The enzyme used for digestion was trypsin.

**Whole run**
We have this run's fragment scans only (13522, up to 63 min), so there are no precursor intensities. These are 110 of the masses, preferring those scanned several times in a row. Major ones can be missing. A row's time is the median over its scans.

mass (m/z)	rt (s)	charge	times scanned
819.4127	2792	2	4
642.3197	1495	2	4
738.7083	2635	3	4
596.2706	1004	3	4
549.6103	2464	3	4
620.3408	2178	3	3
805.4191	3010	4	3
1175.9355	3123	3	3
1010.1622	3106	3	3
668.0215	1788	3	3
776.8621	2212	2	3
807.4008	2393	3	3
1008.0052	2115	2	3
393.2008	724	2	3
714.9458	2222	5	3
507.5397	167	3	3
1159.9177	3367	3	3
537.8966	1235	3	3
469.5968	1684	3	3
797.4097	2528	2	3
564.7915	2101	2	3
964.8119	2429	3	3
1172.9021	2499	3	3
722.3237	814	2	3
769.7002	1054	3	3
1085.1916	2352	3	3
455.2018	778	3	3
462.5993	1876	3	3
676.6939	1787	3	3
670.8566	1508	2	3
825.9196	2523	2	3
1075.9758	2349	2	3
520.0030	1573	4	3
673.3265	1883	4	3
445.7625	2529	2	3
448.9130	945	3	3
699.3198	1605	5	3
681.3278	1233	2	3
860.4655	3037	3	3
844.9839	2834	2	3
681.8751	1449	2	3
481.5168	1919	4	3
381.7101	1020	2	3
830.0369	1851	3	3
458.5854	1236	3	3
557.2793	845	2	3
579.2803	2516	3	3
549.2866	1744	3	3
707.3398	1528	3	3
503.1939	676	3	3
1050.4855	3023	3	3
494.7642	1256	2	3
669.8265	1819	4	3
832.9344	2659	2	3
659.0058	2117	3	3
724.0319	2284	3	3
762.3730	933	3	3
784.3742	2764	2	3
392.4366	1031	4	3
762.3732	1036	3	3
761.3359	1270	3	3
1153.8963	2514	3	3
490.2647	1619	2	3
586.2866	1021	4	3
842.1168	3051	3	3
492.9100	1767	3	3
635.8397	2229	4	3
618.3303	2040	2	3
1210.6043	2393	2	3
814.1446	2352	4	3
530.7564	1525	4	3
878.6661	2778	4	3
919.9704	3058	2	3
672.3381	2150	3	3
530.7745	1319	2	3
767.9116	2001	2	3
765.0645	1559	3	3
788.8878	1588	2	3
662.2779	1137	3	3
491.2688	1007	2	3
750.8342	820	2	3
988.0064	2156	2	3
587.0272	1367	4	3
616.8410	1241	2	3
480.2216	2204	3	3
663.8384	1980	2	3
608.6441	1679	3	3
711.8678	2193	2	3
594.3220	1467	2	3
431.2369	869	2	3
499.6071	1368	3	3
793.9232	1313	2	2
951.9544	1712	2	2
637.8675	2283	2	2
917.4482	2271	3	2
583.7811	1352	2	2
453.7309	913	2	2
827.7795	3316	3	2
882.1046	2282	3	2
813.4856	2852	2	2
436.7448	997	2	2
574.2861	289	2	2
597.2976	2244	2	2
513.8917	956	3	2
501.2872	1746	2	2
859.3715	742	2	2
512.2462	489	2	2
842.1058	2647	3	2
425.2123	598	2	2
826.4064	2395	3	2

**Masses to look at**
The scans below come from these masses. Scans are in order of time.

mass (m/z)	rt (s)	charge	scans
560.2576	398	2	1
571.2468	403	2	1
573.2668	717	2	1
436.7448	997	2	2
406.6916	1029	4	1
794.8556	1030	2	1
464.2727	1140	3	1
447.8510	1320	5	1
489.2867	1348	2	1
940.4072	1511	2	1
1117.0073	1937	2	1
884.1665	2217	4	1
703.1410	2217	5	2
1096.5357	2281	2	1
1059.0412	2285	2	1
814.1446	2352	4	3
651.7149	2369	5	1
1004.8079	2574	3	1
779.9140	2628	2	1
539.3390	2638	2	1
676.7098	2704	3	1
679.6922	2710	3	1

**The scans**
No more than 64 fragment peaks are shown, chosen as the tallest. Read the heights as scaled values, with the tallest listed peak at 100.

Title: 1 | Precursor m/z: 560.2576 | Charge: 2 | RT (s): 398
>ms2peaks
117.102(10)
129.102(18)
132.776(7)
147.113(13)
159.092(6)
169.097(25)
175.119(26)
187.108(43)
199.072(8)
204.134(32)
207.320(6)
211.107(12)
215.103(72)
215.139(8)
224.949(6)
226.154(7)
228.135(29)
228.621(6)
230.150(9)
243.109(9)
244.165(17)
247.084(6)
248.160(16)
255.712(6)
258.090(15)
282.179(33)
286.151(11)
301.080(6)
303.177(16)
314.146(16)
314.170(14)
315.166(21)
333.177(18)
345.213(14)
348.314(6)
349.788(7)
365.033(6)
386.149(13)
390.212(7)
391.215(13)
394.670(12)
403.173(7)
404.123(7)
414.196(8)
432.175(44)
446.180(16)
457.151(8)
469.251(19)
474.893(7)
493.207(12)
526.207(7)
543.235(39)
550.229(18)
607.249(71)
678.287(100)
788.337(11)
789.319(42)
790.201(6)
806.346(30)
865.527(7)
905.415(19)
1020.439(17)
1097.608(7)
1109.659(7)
Possible peptides:
#1 VDVQAGGC[+57.0215]EGK (confidence 99%)
Peak labels: 129.102: y(1)-18; 147.113: y(1); 187.108: a(2); 204.134: y(2); 215.103: b(2); 228.135: internal-VQ; 314.146: internal-QAGG; 314.170: b(3); 315.166: y(3)-18; 333.177: y(3); 394.670: y(8)-18^2; 404.123: internal-GGC[+57.0215]E; 414.196: internal-DVQA; 493.207: y(4); 550.229: y(5); 607.249: y(6); 678.287: y(7); 788.337: y(8)-18; 789.319: y(8)-17; 806.346: y(8); 905.415: y(9); 1020.439: y(10)

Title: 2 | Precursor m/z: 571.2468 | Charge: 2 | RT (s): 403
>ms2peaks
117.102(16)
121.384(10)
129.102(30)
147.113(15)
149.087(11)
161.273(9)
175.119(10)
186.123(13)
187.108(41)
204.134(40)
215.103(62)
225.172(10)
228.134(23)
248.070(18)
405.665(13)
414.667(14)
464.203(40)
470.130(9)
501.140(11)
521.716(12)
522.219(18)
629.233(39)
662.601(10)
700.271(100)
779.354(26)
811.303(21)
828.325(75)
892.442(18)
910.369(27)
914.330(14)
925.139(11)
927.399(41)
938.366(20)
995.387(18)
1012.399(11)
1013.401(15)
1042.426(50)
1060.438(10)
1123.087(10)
Against scan 1, this peptide measures about 21.98 Da heavier. Shared peaks include that scan's b(2), y(1) and y(2). Moved by the same mass: that scan's y(6) to 629.233, y(7) to 700.271, y(8) to 828.325, y(9) to 927.399, y(10) to 1042.426.
Possible peptides:
#1 VDVQAGGC[+57.0215]EGK with a sodium ion in place of a proton (+21.982 Da) (unlocalised) (confidence 90%)
Peak labels: 129.102: y(1)-18; 147.113: y(1); 186.123: y(2)-18; 187.108: a(2); 204.134: y(2); 215.103: b(2); 228.134: internal-VQ; 405.665: y(8)-18^2; 414.667: y(8)^2; 464.203: y(9)^2; 521.716: y(10)^2; 629.233: y(6); 700.271: y(7); 811.303: y(8)-17; 828.325: y(8); 910.369: y(9)-17; 927.399: y(9); 938.366: b(9); 995.387: b(10); 1042.426: y(10)

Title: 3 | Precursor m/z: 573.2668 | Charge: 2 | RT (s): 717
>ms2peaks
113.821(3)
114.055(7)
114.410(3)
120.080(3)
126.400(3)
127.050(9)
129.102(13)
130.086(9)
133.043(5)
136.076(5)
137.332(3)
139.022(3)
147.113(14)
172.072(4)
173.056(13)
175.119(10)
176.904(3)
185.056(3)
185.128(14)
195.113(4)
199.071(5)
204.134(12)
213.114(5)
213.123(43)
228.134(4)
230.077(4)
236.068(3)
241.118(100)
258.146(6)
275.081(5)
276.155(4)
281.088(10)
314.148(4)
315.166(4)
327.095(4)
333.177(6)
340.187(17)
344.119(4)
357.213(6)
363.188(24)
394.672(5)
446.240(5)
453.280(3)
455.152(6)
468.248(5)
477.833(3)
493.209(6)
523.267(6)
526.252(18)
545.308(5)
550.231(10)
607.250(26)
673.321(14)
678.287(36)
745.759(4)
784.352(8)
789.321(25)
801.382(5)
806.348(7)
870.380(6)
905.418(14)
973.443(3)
Relative to scan 1, this peptide measures about 26.02 Da heavier. Recurring here: scan 1's y(2), y(3), y(4), y(5), y(6), y(7), y(8) and y(9). Moved by the same mass: scan 1's b(2) to 241.118, b(3) to 340.187.
Possible peptides:
#1 [+26.0157]-VDVQAGGC[+57.0215]EGK (confidence 85%)
#2 something unlisted (confidence 15%)
Peak labels: 129.102: y(1)-18; 130.086: y(1)-17; 133.043: Imm-C(cam); 147.113: y(1); 204.134: y(2); 213.123: a(2); 228.134: internal-VQ; 241.118: b(2); 275.081: internal-GGC[+57.0215]; 314.148: internal-QAGG; 315.166: y(3)-18; 333.177: y(3); 340.187: b(3); 394.672: y(8)-18^2; 468.248: b(4); 493.209: y(4); 550.231: y(5); 607.250: y(6); 678.287: y(7); 789.321: y(8)-17; 806.348: y(8); 905.418: y(9)

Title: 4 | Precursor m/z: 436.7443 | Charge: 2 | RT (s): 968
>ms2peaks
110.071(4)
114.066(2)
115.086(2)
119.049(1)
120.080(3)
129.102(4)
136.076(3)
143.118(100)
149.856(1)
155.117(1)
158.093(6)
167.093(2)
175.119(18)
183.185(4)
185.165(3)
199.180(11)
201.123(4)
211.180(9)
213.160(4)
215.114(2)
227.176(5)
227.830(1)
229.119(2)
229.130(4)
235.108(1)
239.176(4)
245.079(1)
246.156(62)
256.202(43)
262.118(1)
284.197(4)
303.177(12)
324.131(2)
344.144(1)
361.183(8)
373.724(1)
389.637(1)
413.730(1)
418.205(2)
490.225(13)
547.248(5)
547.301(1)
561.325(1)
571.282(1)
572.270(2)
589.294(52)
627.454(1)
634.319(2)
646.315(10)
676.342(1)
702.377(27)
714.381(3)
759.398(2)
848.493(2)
Possible peptides:
#1 [+57.0215]-LLVEDAR (confidence 75%)
#2 something unlisted (confidence 25%)
Peak labels: 143.118: a(1); 158.093: y(1)-17; 175.119: y(1); 185.165: internal-LV-28; 201.123: internal-VE-28; 213.160: internal-LV; 229.119: internal-VE; 229.130: y(2)-17; 245.079: internal-ED; 246.156: y(2); 256.202: a(2); 284.197: b(2); 344.144: internal-VED; 361.183: y(3); 490.225: y(4); 571.282: y(5)-18; 572.270: y(5)-17; 589.294: y(5); 702.377: y(6)

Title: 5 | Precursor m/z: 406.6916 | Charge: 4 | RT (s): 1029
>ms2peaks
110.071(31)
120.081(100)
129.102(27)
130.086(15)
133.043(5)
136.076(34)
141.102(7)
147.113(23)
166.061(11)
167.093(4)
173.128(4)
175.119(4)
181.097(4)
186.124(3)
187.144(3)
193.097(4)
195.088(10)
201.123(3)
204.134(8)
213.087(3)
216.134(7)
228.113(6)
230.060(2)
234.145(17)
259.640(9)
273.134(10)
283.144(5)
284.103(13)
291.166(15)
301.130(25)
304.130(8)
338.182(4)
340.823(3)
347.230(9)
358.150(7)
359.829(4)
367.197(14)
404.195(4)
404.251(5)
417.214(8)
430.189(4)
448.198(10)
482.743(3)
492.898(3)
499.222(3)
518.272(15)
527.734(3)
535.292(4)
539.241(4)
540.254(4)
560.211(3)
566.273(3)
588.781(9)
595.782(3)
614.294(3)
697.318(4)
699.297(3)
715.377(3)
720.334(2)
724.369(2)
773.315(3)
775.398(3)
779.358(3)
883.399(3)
Possible peptides:
#1 FYHPDK[+57.0215]EDGMLSK (confidence 50%)
#2 FYHPD[+57.0215]KEDGMLSK (confidence 10%)
#3 FYHPDKED[+57.0215]GMLSK (confidence 5%)
#4 FYHPDKE[+57.0215]DGMLSK (confidence 5%)
#5 something unlisted (confidence 30%)
The fragments leave the site open.
Peak labels (top candidate): 110.071: Imm-H; 120.081: Imm-F; 129.102: y(1)-18; 130.086: y(1)-17; 136.076: Imm-Y; 147.113: y(1); 173.128: internal-LS-28; 201.123: internal-LS; 213.087: internal-PD; 216.134: y(2)-18; 234.145: y(2); 273.134: internal-YH-28; 283.144: a(2); 301.130: internal-YH; 347.230: y(3); 430.189: b(3)-18; 448.198: b(3); 482.743: y(8)^2; 492.898: y(12)^3; 535.292: y(5); 540.254: y(9)^2; 588.781: y(10)^2; 699.297: internal-PDK[+57.0215]EDG; 779.358: y(7)

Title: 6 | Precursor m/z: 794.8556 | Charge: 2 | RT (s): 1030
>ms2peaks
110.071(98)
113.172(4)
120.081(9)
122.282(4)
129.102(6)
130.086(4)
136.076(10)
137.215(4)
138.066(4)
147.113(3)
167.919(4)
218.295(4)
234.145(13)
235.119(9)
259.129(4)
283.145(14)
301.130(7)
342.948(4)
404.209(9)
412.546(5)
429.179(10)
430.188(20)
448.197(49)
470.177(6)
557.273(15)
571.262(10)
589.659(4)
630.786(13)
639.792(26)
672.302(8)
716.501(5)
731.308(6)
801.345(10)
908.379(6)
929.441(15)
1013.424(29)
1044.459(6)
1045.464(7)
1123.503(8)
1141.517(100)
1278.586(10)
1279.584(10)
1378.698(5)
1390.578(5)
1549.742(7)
Possible peptides:
#1 FYHPDKEDGMLSK, carrying a sodium ion in place of a proton (+21.982 Da) at an undetermined site (confidence 90%)
Peak labels: 110.071: Imm-H; 120.081: Imm-F; 129.102: y(1)-18; 130.086: y(1)-17; 136.076: Imm-Y; 147.113: y(1); 234.145: y(2); 235.119: internal-HP; 283.145: a(2); 301.130: internal-YH; 430.188: b(3)-18; 448.197: b(3); 571.262: y(10)^2; 630.786: y(11)-18^2; 639.792: y(11)^2; 672.302: y(6); 801.345: y(7); 929.441: y(8); 1044.459: y(9); 1045.464: y(9) 13C; 1123.503: y(10)-18; 1141.517: y(10); 1278.586: y(11); 1279.584: y(11) 13C

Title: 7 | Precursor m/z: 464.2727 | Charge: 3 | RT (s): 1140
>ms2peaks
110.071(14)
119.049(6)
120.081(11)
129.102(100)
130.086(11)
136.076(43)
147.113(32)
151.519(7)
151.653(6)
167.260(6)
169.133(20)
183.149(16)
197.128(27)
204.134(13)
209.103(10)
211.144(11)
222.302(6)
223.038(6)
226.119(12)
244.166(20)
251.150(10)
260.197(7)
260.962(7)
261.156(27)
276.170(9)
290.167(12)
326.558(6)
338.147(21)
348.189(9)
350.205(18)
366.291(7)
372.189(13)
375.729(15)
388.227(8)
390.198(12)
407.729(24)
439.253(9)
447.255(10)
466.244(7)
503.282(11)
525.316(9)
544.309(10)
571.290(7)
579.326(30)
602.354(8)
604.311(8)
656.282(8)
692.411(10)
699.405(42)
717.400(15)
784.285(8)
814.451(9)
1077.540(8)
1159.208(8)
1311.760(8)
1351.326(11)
Possible peptides:
#1 LKEAHLPVIENK (confidence 99%)
Peak labels: 110.071: Imm-H; 129.102: y(1)-18; 130.086: y(1)-17; 147.113: y(1); 261.156: y(2); 290.167: b(5)^2; 338.147: internal-EAH; 350.205: y(6)^2; 372.189: y(3)-18; 390.198: y(3); 439.253: internal-PVIE; 466.244: internal-KEAH; 503.282: y(4); 579.326: b(5); 602.354: y(5); 692.411: b(6); 699.405: y(6)

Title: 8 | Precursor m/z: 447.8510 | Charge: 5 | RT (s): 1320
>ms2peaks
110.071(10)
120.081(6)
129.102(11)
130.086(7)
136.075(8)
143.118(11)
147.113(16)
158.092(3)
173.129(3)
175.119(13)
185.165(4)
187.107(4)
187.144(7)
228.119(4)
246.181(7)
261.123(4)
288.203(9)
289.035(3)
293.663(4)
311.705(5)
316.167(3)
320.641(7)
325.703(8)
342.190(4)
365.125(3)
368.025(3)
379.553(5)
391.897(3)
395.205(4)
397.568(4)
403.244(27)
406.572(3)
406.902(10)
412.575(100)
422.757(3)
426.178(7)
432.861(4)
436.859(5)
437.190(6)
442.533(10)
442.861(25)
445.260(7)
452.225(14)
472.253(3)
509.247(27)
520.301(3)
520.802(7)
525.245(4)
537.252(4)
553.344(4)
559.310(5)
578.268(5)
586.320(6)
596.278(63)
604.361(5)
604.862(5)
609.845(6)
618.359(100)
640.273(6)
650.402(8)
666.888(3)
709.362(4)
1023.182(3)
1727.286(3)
Possible peptides:
#1 KKEEAPSLRPVPPPISGGGYR (confidence 99%)
Peak labels: 129.102: b(2)^2; 136.075: Imm-Y; 158.092: y(1)-17; 175.119: y(1); 293.663: b(5)^2; 342.190: b(6)^2; 379.553: b(10)^3; 395.205: y(3); 412.575: b(11)^3; 452.225: y(4); 509.247: y(5); 520.301: b(9)^2; 578.268: y(6)-18; 586.320: b(5); 596.278: y(6); 609.845: b(11)-17^2; 618.359: b(11)^2; 650.402: internal-PSLRPV; 666.888: b(12)^2; 709.362: y(7)

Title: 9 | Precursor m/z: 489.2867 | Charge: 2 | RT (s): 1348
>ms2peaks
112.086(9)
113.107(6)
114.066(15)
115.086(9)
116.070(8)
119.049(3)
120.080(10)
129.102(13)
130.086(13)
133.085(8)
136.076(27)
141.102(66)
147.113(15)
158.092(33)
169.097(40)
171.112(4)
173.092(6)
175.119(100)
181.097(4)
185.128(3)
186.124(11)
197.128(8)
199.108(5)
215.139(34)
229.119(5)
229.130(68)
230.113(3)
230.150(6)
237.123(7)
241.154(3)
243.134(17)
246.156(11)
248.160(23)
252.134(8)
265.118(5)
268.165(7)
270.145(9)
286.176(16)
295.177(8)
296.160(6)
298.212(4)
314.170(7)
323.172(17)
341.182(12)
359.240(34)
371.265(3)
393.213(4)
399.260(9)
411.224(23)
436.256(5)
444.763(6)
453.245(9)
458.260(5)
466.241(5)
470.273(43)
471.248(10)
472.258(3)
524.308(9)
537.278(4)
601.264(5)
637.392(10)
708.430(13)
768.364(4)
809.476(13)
Possible peptides:
#1 [+26.0157]-AATALIYTK (confidence 85%)
#2 something unlisted (confidence 15%)
Peak labels: 129.102: y(1)-18; 130.086: y(1)-17; 136.076: Imm-Y; 141.102: a(2); 147.113: y(1); 169.097: b(2); 230.150: y(2)-18; 248.160: y(2); 252.134: b(3)-18; 268.165: internal-TAL-18; 270.145: b(3); 286.176: internal-TAL; 298.212: internal-ALI; 323.172: b(4)-18; 341.182: b(4); 393.213: y(3)-18; 399.260: internal-TALI; 411.224: y(3); 436.256: b(5)-18; 524.308: y(4); 637.392: y(5); 708.430: y(6); 809.476: y(7)

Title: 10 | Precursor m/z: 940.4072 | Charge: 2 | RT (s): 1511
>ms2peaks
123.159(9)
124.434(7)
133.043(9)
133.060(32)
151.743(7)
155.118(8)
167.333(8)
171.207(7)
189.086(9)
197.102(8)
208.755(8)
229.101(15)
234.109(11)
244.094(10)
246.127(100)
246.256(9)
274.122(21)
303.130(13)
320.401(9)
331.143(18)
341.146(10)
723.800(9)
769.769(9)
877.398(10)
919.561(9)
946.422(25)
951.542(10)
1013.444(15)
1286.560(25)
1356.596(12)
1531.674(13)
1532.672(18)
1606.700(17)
Possible peptides:
#1 C[+57.0215]LGGEWSRPQDC[+57.0215]ISTN (confidence 90%)
Peak labels: 133.043: a(1); 133.060: y(1); 189.086: internal-ST; 234.109: y(2); 244.094: internal-QD; 246.127: a(2); 274.122: b(2); 303.130: y(3)-18; 331.143: b(3); 341.146: internal-PQD; 723.800: b(12)^2; 946.422: b(8); 1286.560: b(11); 1531.674: y(13)-18; 1532.672: y(13)-18 13C; 1606.700: y(14)

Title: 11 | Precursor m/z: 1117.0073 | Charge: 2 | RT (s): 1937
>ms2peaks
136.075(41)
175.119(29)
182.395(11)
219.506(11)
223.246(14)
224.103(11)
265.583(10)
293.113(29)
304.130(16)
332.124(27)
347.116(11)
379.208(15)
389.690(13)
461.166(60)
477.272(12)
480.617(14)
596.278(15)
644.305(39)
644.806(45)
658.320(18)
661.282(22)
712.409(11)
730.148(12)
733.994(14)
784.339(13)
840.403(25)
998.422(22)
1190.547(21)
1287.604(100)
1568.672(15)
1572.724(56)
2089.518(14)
Possible peptides:
#1 [-17.0265]-QGYELSPSTPPSELSVQC[+57.0215]DR (confidence 90%)
Peak labels: 136.075: Imm-Y; 175.119: y(1); 293.113: internal-YE; 304.130: a(3); 332.124: b(3); 461.166: b(4); 644.305: y(11)^2; 644.806: y(11)^2 13C; 661.282: b(6); 1190.547: y(10); 1287.604: y(11); 1572.724: y(14)

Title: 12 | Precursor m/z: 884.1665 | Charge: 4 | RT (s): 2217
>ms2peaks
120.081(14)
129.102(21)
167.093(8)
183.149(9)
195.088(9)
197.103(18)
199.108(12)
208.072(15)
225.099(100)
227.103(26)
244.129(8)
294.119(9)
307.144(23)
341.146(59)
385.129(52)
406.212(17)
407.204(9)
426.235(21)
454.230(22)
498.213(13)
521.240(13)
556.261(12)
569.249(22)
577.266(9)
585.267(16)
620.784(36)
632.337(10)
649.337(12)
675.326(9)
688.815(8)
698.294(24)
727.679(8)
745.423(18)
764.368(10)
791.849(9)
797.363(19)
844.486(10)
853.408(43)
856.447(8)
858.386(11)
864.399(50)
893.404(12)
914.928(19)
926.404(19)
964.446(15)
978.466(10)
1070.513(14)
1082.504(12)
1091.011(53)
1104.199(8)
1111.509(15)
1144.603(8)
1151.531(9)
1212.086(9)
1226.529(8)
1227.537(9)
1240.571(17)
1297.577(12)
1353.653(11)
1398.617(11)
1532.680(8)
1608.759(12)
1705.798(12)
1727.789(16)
Possible peptides:
#1 SHC[+57.0215]IAEVEKDAIPENLPPLTADFAEDKDVC[+57.0215]K + a sodium ion in place of a proton (+21.982 Da) (site open) (confidence 90%)
Peak labels: 120.081: Imm-F; 129.102: y(1)-18; 197.103: a(2); 225.099: b(2); 244.129: internal-KD; 307.144: y(2); 385.129: b(3); 406.212: y(3); 498.213: b(4); 521.240: y(4); 556.261: y(9)^2; 569.249: b(5); 585.267: b(10)^2; 620.784: b(11)^2; 649.337: y(5); 698.294: b(6); 727.679: y(19)^3; 764.368: y(6); 797.363: b(7); 853.408: y(15)^2; 858.386: b(15)^2; 893.404: y(7); 914.928: b(16)^2; 926.404: b(8); 964.446: y(8); 1082.504: y(19)-17^2; 1091.011: y(19)^2; 1111.509: y(9); 1151.531: b(10)-18; 1212.086: b(22)^2; 1226.529: y(10); 1227.537: y(10) 13C; 1240.571: b(11); 1297.577: y(11); 1353.653: b(12); 1398.617: y(12); 1608.759: y(14); 1705.798: y(15)

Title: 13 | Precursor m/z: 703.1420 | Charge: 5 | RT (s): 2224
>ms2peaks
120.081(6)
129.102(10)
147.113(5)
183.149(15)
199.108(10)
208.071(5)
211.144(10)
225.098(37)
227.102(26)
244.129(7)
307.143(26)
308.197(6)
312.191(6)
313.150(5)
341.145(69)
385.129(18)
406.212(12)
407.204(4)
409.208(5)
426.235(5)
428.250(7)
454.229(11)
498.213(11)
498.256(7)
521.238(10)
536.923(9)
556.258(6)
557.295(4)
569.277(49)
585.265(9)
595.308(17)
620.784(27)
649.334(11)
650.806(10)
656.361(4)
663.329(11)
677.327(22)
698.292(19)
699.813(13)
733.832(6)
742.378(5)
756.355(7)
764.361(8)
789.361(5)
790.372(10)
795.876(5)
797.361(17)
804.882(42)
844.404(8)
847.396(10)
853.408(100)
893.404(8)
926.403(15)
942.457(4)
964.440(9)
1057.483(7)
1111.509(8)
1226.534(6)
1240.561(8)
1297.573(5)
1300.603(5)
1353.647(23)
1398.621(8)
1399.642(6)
Against scan 12, this peptide measures about 21.96 Da lighter. The peaks in common include that scan's y(7), y(8), y(9), y(9)^2, y(10), y(11), y(12) and y(15)^2. Shifted by that mass, divided by the ion's charge: that scan's b(15)^2 to 847.396.
Possible peptides:
#1 SHC[+57.0215]IAEVEKDAIPENLPPLTADFAEDKDVC[+57.0215]K (confidence 99%)
Peak labels: 120.081: Imm-F; 129.102: y(1)-18; 147.113: y(1); 183.149: internal-IP-28; 199.108: internal-PE-28; 211.144: internal-IP; 225.098: b(2); 227.102: internal-PE; 244.129: internal-KD; 307.143: y(2); 308.197: internal-LPP; 312.191: internal-PLT; 341.145: internal-PEN; 385.129: b(3); 406.212: y(3); 428.250: internal-KDAI; 454.229: internal-IPEN; 498.213: b(4); 498.256: internal-PLTAD; 521.238: y(4); 536.923: y(14)^3; 556.258: y(9)^2; 569.277: y(15)^3; 585.265: b(10)^2; 595.308: internal-PPLTAD; 620.784: b(11)^2; 649.334: y(5); 677.327: b(12)^2; 698.292: b(6); 699.813: y(12)^2; 756.355: y(13)^2; 764.361: y(6); 790.372: b(14)^2; 795.876: y(14)-18^2; 797.361: b(7); 804.882: y(14)^2; 844.404: y(15)-18^2; 847.396: b(15)^2; 853.408: y(15)^2; 893.404: y(7); 926.403: b(8); 964.440: y(8); 1111.509: y(9); 1226.534: y(10); 1240.561: b(11); 1297.573: y(11); 1353.647: b(12); 1398.621: y(12)

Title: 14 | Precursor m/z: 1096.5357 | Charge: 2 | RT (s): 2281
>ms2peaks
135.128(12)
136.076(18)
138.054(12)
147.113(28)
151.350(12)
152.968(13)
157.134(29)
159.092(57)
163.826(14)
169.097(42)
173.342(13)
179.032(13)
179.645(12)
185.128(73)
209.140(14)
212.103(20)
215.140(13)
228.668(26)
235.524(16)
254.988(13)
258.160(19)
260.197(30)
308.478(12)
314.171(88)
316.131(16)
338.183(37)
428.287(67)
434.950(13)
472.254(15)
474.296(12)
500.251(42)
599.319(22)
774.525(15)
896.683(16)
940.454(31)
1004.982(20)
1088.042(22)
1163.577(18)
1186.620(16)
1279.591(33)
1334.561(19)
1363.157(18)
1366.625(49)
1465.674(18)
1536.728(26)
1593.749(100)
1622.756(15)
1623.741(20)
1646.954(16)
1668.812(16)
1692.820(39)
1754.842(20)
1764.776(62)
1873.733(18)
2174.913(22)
Possible peptides:
#1 ALEWVGEISGGGDTDYNPALK (confidence 90%)
Peak labels: 136.076: Imm-Y; 147.113: y(1); 157.134: a(2); 159.092: Imm-W; 169.097: internal-PA; 185.128: b(2); 212.103: internal-NP; 260.197: y(2); 314.171: b(3); 316.131: internal-EW; 428.287: y(4); 472.254: a(4); 500.251: b(4); 599.319: b(5); 1536.728: y(15); 1593.749: y(16); 1692.820: y(17); 1764.776: b(17)

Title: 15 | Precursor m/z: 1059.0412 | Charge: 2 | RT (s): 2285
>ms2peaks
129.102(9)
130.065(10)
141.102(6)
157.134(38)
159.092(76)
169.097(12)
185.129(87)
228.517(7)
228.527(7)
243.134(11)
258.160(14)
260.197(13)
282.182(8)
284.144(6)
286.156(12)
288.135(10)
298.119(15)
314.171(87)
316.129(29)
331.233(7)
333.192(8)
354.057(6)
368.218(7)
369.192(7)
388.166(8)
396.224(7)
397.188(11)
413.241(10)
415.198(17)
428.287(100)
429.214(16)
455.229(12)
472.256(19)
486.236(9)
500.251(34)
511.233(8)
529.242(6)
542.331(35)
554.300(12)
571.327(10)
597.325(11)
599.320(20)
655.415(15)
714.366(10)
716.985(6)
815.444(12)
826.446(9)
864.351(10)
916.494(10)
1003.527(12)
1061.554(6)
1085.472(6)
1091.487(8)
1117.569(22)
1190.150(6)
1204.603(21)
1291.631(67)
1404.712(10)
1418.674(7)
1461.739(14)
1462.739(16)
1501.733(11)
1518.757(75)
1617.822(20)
Possible peptides:
#1 ALEWVGGISSGGSTC[+57.0215]LNPALK (confidence 99%)
Peak labels: 129.102: y(1)-18; 141.102: internal-PA-28; 157.134: a(2); 159.092: Imm-W; 169.097: internal-PA; 185.129: b(2); 243.134: internal-LE; 258.160: internal-WV-28; 260.197: y(2); 282.182: internal-PAL; 286.156: internal-WV; 288.135: internal-EW-28; 298.119: internal-EW-18; 314.171: b(3); 316.129: internal-EW; 331.233: y(3); 388.166: internal-C[+57.0215]LN; 396.224: internal-LNPA; 397.188: internal-EWV-18; 415.198: internal-EWV; 428.287: y(4); 429.214: internal-LEW; 472.256: a(4); 500.251: b(4); 542.331: y(5); 571.327: a(5); 599.320: b(5); 655.415: y(6); 815.444: y(7); 826.446: b(8); 916.494: y(8); 1003.527: y(9); 1117.569: y(11); 1204.603: y(12); 1291.631: y(13); 1404.712: y(14); 1461.739: y(15); 1462.739: y(15) 13C; 1501.733: y(16)-17; 1518.757: y(16); 1617.822: y(17)

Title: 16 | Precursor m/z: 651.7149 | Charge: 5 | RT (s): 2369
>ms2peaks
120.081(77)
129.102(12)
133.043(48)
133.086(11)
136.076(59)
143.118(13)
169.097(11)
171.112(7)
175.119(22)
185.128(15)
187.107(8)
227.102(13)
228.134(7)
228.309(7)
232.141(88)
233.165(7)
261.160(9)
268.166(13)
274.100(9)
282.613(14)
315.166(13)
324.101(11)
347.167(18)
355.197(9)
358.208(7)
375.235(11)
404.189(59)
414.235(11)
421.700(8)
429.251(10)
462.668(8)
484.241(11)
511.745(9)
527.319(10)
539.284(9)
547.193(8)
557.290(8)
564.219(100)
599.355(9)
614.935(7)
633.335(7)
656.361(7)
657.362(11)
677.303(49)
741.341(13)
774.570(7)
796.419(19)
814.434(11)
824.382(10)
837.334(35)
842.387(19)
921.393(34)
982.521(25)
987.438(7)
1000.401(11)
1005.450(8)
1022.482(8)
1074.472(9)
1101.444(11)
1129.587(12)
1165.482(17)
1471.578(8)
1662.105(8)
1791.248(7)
Possible peptides:
#1 VSVQLEASPAFLAVPEKEQETYC[+57.0215]IC[+57.0215]GN[+0.9840]GR isolated at M+1 (confidence 90%)
Peak labels: 120.081: Imm-F; 133.043: Imm-C(cam); 136.076: Imm-Y; 143.118: internal-AV-28; 169.097: b(2)-18; 171.112: internal-AV; 175.119: y(1); 185.128: internal-LA; 187.107: b(2); 227.102: internal-PE; 228.134: internal-VQ; 232.141: y(2); 233.165: internal-FL-28; 261.160: internal-FL; 268.166: b(3)-18; 274.100: y(5)-17^2; 282.613: y(5)^2; 315.166: internal-SVQ; 324.101: internal-YC[+57.0215]; 347.167: y(3); 355.197: internal-PEK; 404.189: y(4); 414.235: b(4); 429.251: internal-PAFL; 484.241: internal-PEKE; 527.319: b(5); 547.193: y(5)-17; 564.219: y(5); 599.355: internal-PAFLAV; 656.361: b(6); 657.362: b(6) 13C; 677.303: y(6); 741.341: internal-PEKEQE; 796.419: b(8)-18; 814.434: b(8); 837.334: y(7); 921.393: y(15)^2; 982.521: b(10); 1000.401: y(8); 1101.444: y(9); 1129.587: b(11)

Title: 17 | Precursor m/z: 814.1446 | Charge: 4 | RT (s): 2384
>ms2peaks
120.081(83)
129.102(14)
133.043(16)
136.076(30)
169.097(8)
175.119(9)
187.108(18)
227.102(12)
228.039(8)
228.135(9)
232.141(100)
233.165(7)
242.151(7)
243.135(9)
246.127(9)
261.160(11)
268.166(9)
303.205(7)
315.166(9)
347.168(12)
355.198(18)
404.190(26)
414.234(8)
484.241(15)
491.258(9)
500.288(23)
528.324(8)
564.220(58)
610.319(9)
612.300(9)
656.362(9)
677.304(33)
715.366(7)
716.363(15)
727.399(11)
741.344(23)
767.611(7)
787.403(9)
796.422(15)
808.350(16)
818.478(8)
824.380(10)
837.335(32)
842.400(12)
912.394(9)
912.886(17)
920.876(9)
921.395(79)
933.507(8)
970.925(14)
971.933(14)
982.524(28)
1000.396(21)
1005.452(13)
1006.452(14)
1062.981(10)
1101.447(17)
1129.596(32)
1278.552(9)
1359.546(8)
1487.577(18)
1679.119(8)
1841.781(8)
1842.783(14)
Possible peptides:
#1 VSVQLEASPAFLAVPEKEQETYC[+57.0215]IC[+57.0215]GN[+0.9840]GR (confidence 99%)
Peak labels: 120.081: Imm-F; 133.043: Imm-C(cam); 136.076: Imm-Y; 169.097: b(2)-18; 175.119: y(1); 187.108: b(2); 227.102: internal-PE; 228.135: internal-VQ; 232.141: y(2); 233.165: internal-FL-28; 242.151: internal-QL; 243.135: internal-LE; 261.160: internal-FL; 268.166: b(3)-18; 315.166: internal-SVQ; 347.168: y(3); 355.198: internal-PEK; 404.190: y(4); 414.234: b(4); 484.241: internal-PEKE; 500.288: internal-PAFLA; 564.220: y(5); 612.300: internal-PEKEQ; 656.362: b(6); 677.304: y(6); 727.399: b(7); 741.344: internal-PEKEQE; 796.422: b(8)-18; 808.350: y(13)^2; 837.335: y(7); 912.394: y(15)-18^2; 912.886: y(15)-17^2; 921.395: y(15)^2; 970.925: y(16)^2; 982.524: b(10); 1000.396: y(8); 1006.452: y(17)^2; 1062.981: y(18)^2; 1101.447: y(9); 1129.596: b(11); 1487.577: y(12); 1841.781: y(15); 1842.783: y(15) 13C

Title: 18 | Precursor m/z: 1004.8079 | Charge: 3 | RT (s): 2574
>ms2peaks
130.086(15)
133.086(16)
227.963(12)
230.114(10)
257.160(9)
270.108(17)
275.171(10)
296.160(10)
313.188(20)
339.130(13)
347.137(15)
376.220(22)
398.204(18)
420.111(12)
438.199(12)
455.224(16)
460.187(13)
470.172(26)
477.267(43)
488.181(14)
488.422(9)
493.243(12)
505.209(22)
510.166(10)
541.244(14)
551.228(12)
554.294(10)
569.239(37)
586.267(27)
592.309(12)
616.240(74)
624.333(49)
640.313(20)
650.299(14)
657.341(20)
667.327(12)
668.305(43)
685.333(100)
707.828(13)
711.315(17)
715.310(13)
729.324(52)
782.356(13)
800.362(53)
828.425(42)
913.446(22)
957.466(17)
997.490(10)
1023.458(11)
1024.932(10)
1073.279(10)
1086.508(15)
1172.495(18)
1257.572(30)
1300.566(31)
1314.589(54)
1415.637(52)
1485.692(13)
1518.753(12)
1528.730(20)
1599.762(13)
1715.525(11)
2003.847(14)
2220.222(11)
Possible peptides:
#1 MGPSNVVPGDSMQLAITGGNEEGFFTTQK (confidence 99%)
Peak labels: 130.086: y(1)-17; 230.114: internal-TQ; 257.160: y(2)-18; 270.108: internal-PGD; 275.171: y(2); 313.188: internal-NVV; 347.137: internal-SMQ; 376.220: y(3); 398.204: internal-PSNV; 470.172: b(5)-17; 477.267: y(4); 488.181: internal-PGDSM; 569.239: b(6)-17; 586.267: b(6); 616.240: internal-PGDSMQ; 624.333: y(5); 657.341: a(7); 667.327: b(7)-18; 668.305: b(7)-17; 685.333: b(7); 828.425: y(7); 957.466: y(8); 1023.458: b(11)-18; 1086.508: y(9); 1172.495: b(12); 1257.572: y(11); 1300.566: b(13); 1314.589: y(12); 1415.637: y(13); 1528.730: y(14); 1599.762: y(15)

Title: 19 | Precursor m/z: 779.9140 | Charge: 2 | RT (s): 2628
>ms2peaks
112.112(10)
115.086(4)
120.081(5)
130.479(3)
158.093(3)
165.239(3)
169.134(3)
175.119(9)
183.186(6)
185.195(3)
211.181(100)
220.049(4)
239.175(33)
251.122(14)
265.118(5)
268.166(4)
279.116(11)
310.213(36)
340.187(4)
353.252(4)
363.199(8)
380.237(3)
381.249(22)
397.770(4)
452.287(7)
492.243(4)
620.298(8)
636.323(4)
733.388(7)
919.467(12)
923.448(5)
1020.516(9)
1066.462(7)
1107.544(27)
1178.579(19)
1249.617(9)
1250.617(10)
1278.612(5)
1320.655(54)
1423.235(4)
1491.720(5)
Possible peptides: no peptide assigned

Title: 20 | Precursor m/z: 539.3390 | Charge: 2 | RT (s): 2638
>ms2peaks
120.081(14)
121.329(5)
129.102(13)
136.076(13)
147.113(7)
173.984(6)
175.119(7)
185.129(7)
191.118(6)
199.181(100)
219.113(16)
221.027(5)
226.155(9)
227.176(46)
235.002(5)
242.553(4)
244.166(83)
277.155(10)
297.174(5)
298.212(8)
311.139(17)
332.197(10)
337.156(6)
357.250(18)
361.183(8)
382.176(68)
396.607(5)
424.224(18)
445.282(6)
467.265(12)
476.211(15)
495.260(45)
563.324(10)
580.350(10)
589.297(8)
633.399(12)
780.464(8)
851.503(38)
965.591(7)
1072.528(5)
Possible peptides:
#1 ILAFYLLPK (confidence 99%)
Peak labels: 120.081: Imm-F; 129.102: y(1)-18; 136.076: Imm-Y; 147.113: y(1); 185.129: internal-LA; 191.118: internal-AF-28; 199.181: a(2); 219.113: internal-AF; 226.155: y(2)-18; 227.176: b(2); 244.166: y(2); 277.155: internal-YL; 298.212: b(3); 311.139: internal-FY; 332.197: internal-LAF; 357.250: y(3); 382.176: internal-AFY; 424.224: internal-FYL; 445.282: b(4); 495.260: internal-LAFY; 633.399: y(5); 780.464: y(6); 851.503: y(7)

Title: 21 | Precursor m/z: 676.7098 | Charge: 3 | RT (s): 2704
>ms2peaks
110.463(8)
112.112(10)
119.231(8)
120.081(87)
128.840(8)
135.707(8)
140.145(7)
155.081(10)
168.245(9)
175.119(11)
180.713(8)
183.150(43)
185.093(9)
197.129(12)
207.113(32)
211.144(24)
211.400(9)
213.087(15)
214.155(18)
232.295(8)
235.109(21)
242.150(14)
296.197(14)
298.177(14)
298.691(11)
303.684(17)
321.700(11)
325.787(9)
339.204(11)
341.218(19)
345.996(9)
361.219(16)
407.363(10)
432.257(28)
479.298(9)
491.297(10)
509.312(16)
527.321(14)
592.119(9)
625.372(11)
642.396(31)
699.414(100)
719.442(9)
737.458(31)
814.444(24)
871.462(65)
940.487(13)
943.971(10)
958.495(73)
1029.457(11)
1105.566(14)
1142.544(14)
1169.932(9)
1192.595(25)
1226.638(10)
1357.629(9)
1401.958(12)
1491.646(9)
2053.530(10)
Possible peptides:
#1 QLVVSPLVSFSGDGPIASVR (confidence 99%)
Peak labels: 120.081: Imm-F; 155.081: internal-GP; 175.119: y(1); 183.150: internal-PL-28; 185.093: internal-SP; 207.113: internal-SF-28; 211.144: internal-PL; 214.155: a(2); 235.109: internal-SF; 242.150: b(2); 298.177: internal-SPL; 321.700: y(6)^2; 339.204: internal-GPIA; 341.218: b(3); 361.219: y(3); 432.257: y(4); 509.312: b(5)-18; 527.321: b(5); 625.372: y(6)-17; 642.396: y(6); 699.414: y(7); 719.442: b(7)-18; 737.458: b(7); 814.444: y(8); 871.462: y(9); 940.487: y(10)-18; 958.495: y(10); 1105.566: y(11); 1192.595: y(12)

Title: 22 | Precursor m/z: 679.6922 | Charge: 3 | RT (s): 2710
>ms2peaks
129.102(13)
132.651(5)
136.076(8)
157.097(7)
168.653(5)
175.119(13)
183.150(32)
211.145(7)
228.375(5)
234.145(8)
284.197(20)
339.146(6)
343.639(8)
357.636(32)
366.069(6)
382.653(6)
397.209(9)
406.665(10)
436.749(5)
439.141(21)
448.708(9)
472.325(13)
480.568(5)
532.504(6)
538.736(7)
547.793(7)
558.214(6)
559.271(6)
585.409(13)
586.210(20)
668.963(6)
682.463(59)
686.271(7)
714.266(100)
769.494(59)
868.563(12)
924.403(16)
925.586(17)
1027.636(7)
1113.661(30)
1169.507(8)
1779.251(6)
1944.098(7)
Possible peptides:
#1 [+26.0157]-C[+57.0215]DHFQPISTGVSPLALIR (confidence 85%)
#2 something unlisted (confidence 15%)
Peak labels: 129.102: internal-GV-28; 157.097: internal-GV; 175.119: y(1); 183.150: internal-PI-28; 211.145: internal-PI; 357.636: b(5)^2; 439.141: b(3); 472.325: y(4); 558.214: a(4); 585.409: y(5); 586.210: b(4); 682.463: y(6); 686.271: a(5); 714.266: b(5); 769.494: y(7); 868.563: y(8); 924.403: b(7); 925.586: y(9); 1113.661: y(11); 1169.507: b(10)

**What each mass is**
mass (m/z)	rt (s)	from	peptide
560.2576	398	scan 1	VDVQAGGC[+57.0215]EGK
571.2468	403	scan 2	VDVQAGGC[+57.0215]EGK plus a sodium ion in place of a proton (+21.982 Da), site not determined
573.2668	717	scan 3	[+26.0157]-VDVQAGGC[+57.0215]EGK
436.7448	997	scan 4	[+57.0215]-LLVEDAR (uncertain)
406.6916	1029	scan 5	FYHPDK[+57.0215]EDGMLSK (uncertain)
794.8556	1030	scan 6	FYHPDKEDGMLSK plus a sodium ion in place of a proton (+21.982 Da), site not determined
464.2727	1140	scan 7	LKEAHLPVIENK
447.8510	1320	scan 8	KKEEAPSLRPVPPPISGGGYR
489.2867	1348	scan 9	[+26.0157]-AATALIYTK
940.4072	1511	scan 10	C[+57.0215]LGGEWSRPQDC[+57.0215]ISTN
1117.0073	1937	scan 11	[-17.0265]-QGYELSPSTPPSELSVQC[+57.0215]DR
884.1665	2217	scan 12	SHC[+57.0215]IAEVEKDAIPENLPPLTADFAEDKDVC[+57.0215]K with a sodium ion in place of a proton (+21.982 Da); the site is not settled
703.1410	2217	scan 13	SHC[+57.0215]IAEVEKDAIPENLPPLTADFAEDKDVC[+57.0215]K
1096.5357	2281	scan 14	ALEWVGEISGGGDTDYNPALK
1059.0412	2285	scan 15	ALEWVGGISSGGSTC[+57.0215]LNPALK
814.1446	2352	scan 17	VSVQLEASPAFLAVPEKEQETYC[+57.0215]IC[+57.0215]GN[+0.9840]GR
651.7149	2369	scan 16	VSVQLEASPAFLAVPEKEQETYC[+57.0215]IC[+57.0215]GN[+0.9840]GR isolated at M+1
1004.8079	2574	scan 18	MGPSNVVPGDSMQLAITGGNEEGFFTTQK
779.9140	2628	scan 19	no label
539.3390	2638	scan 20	ILAFYLLPK
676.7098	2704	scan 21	QLVVSPLVSFSGDGPIASVR
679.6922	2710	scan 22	[+26.0157]-C[+57.0215]DHFQPISTGVSPLALIR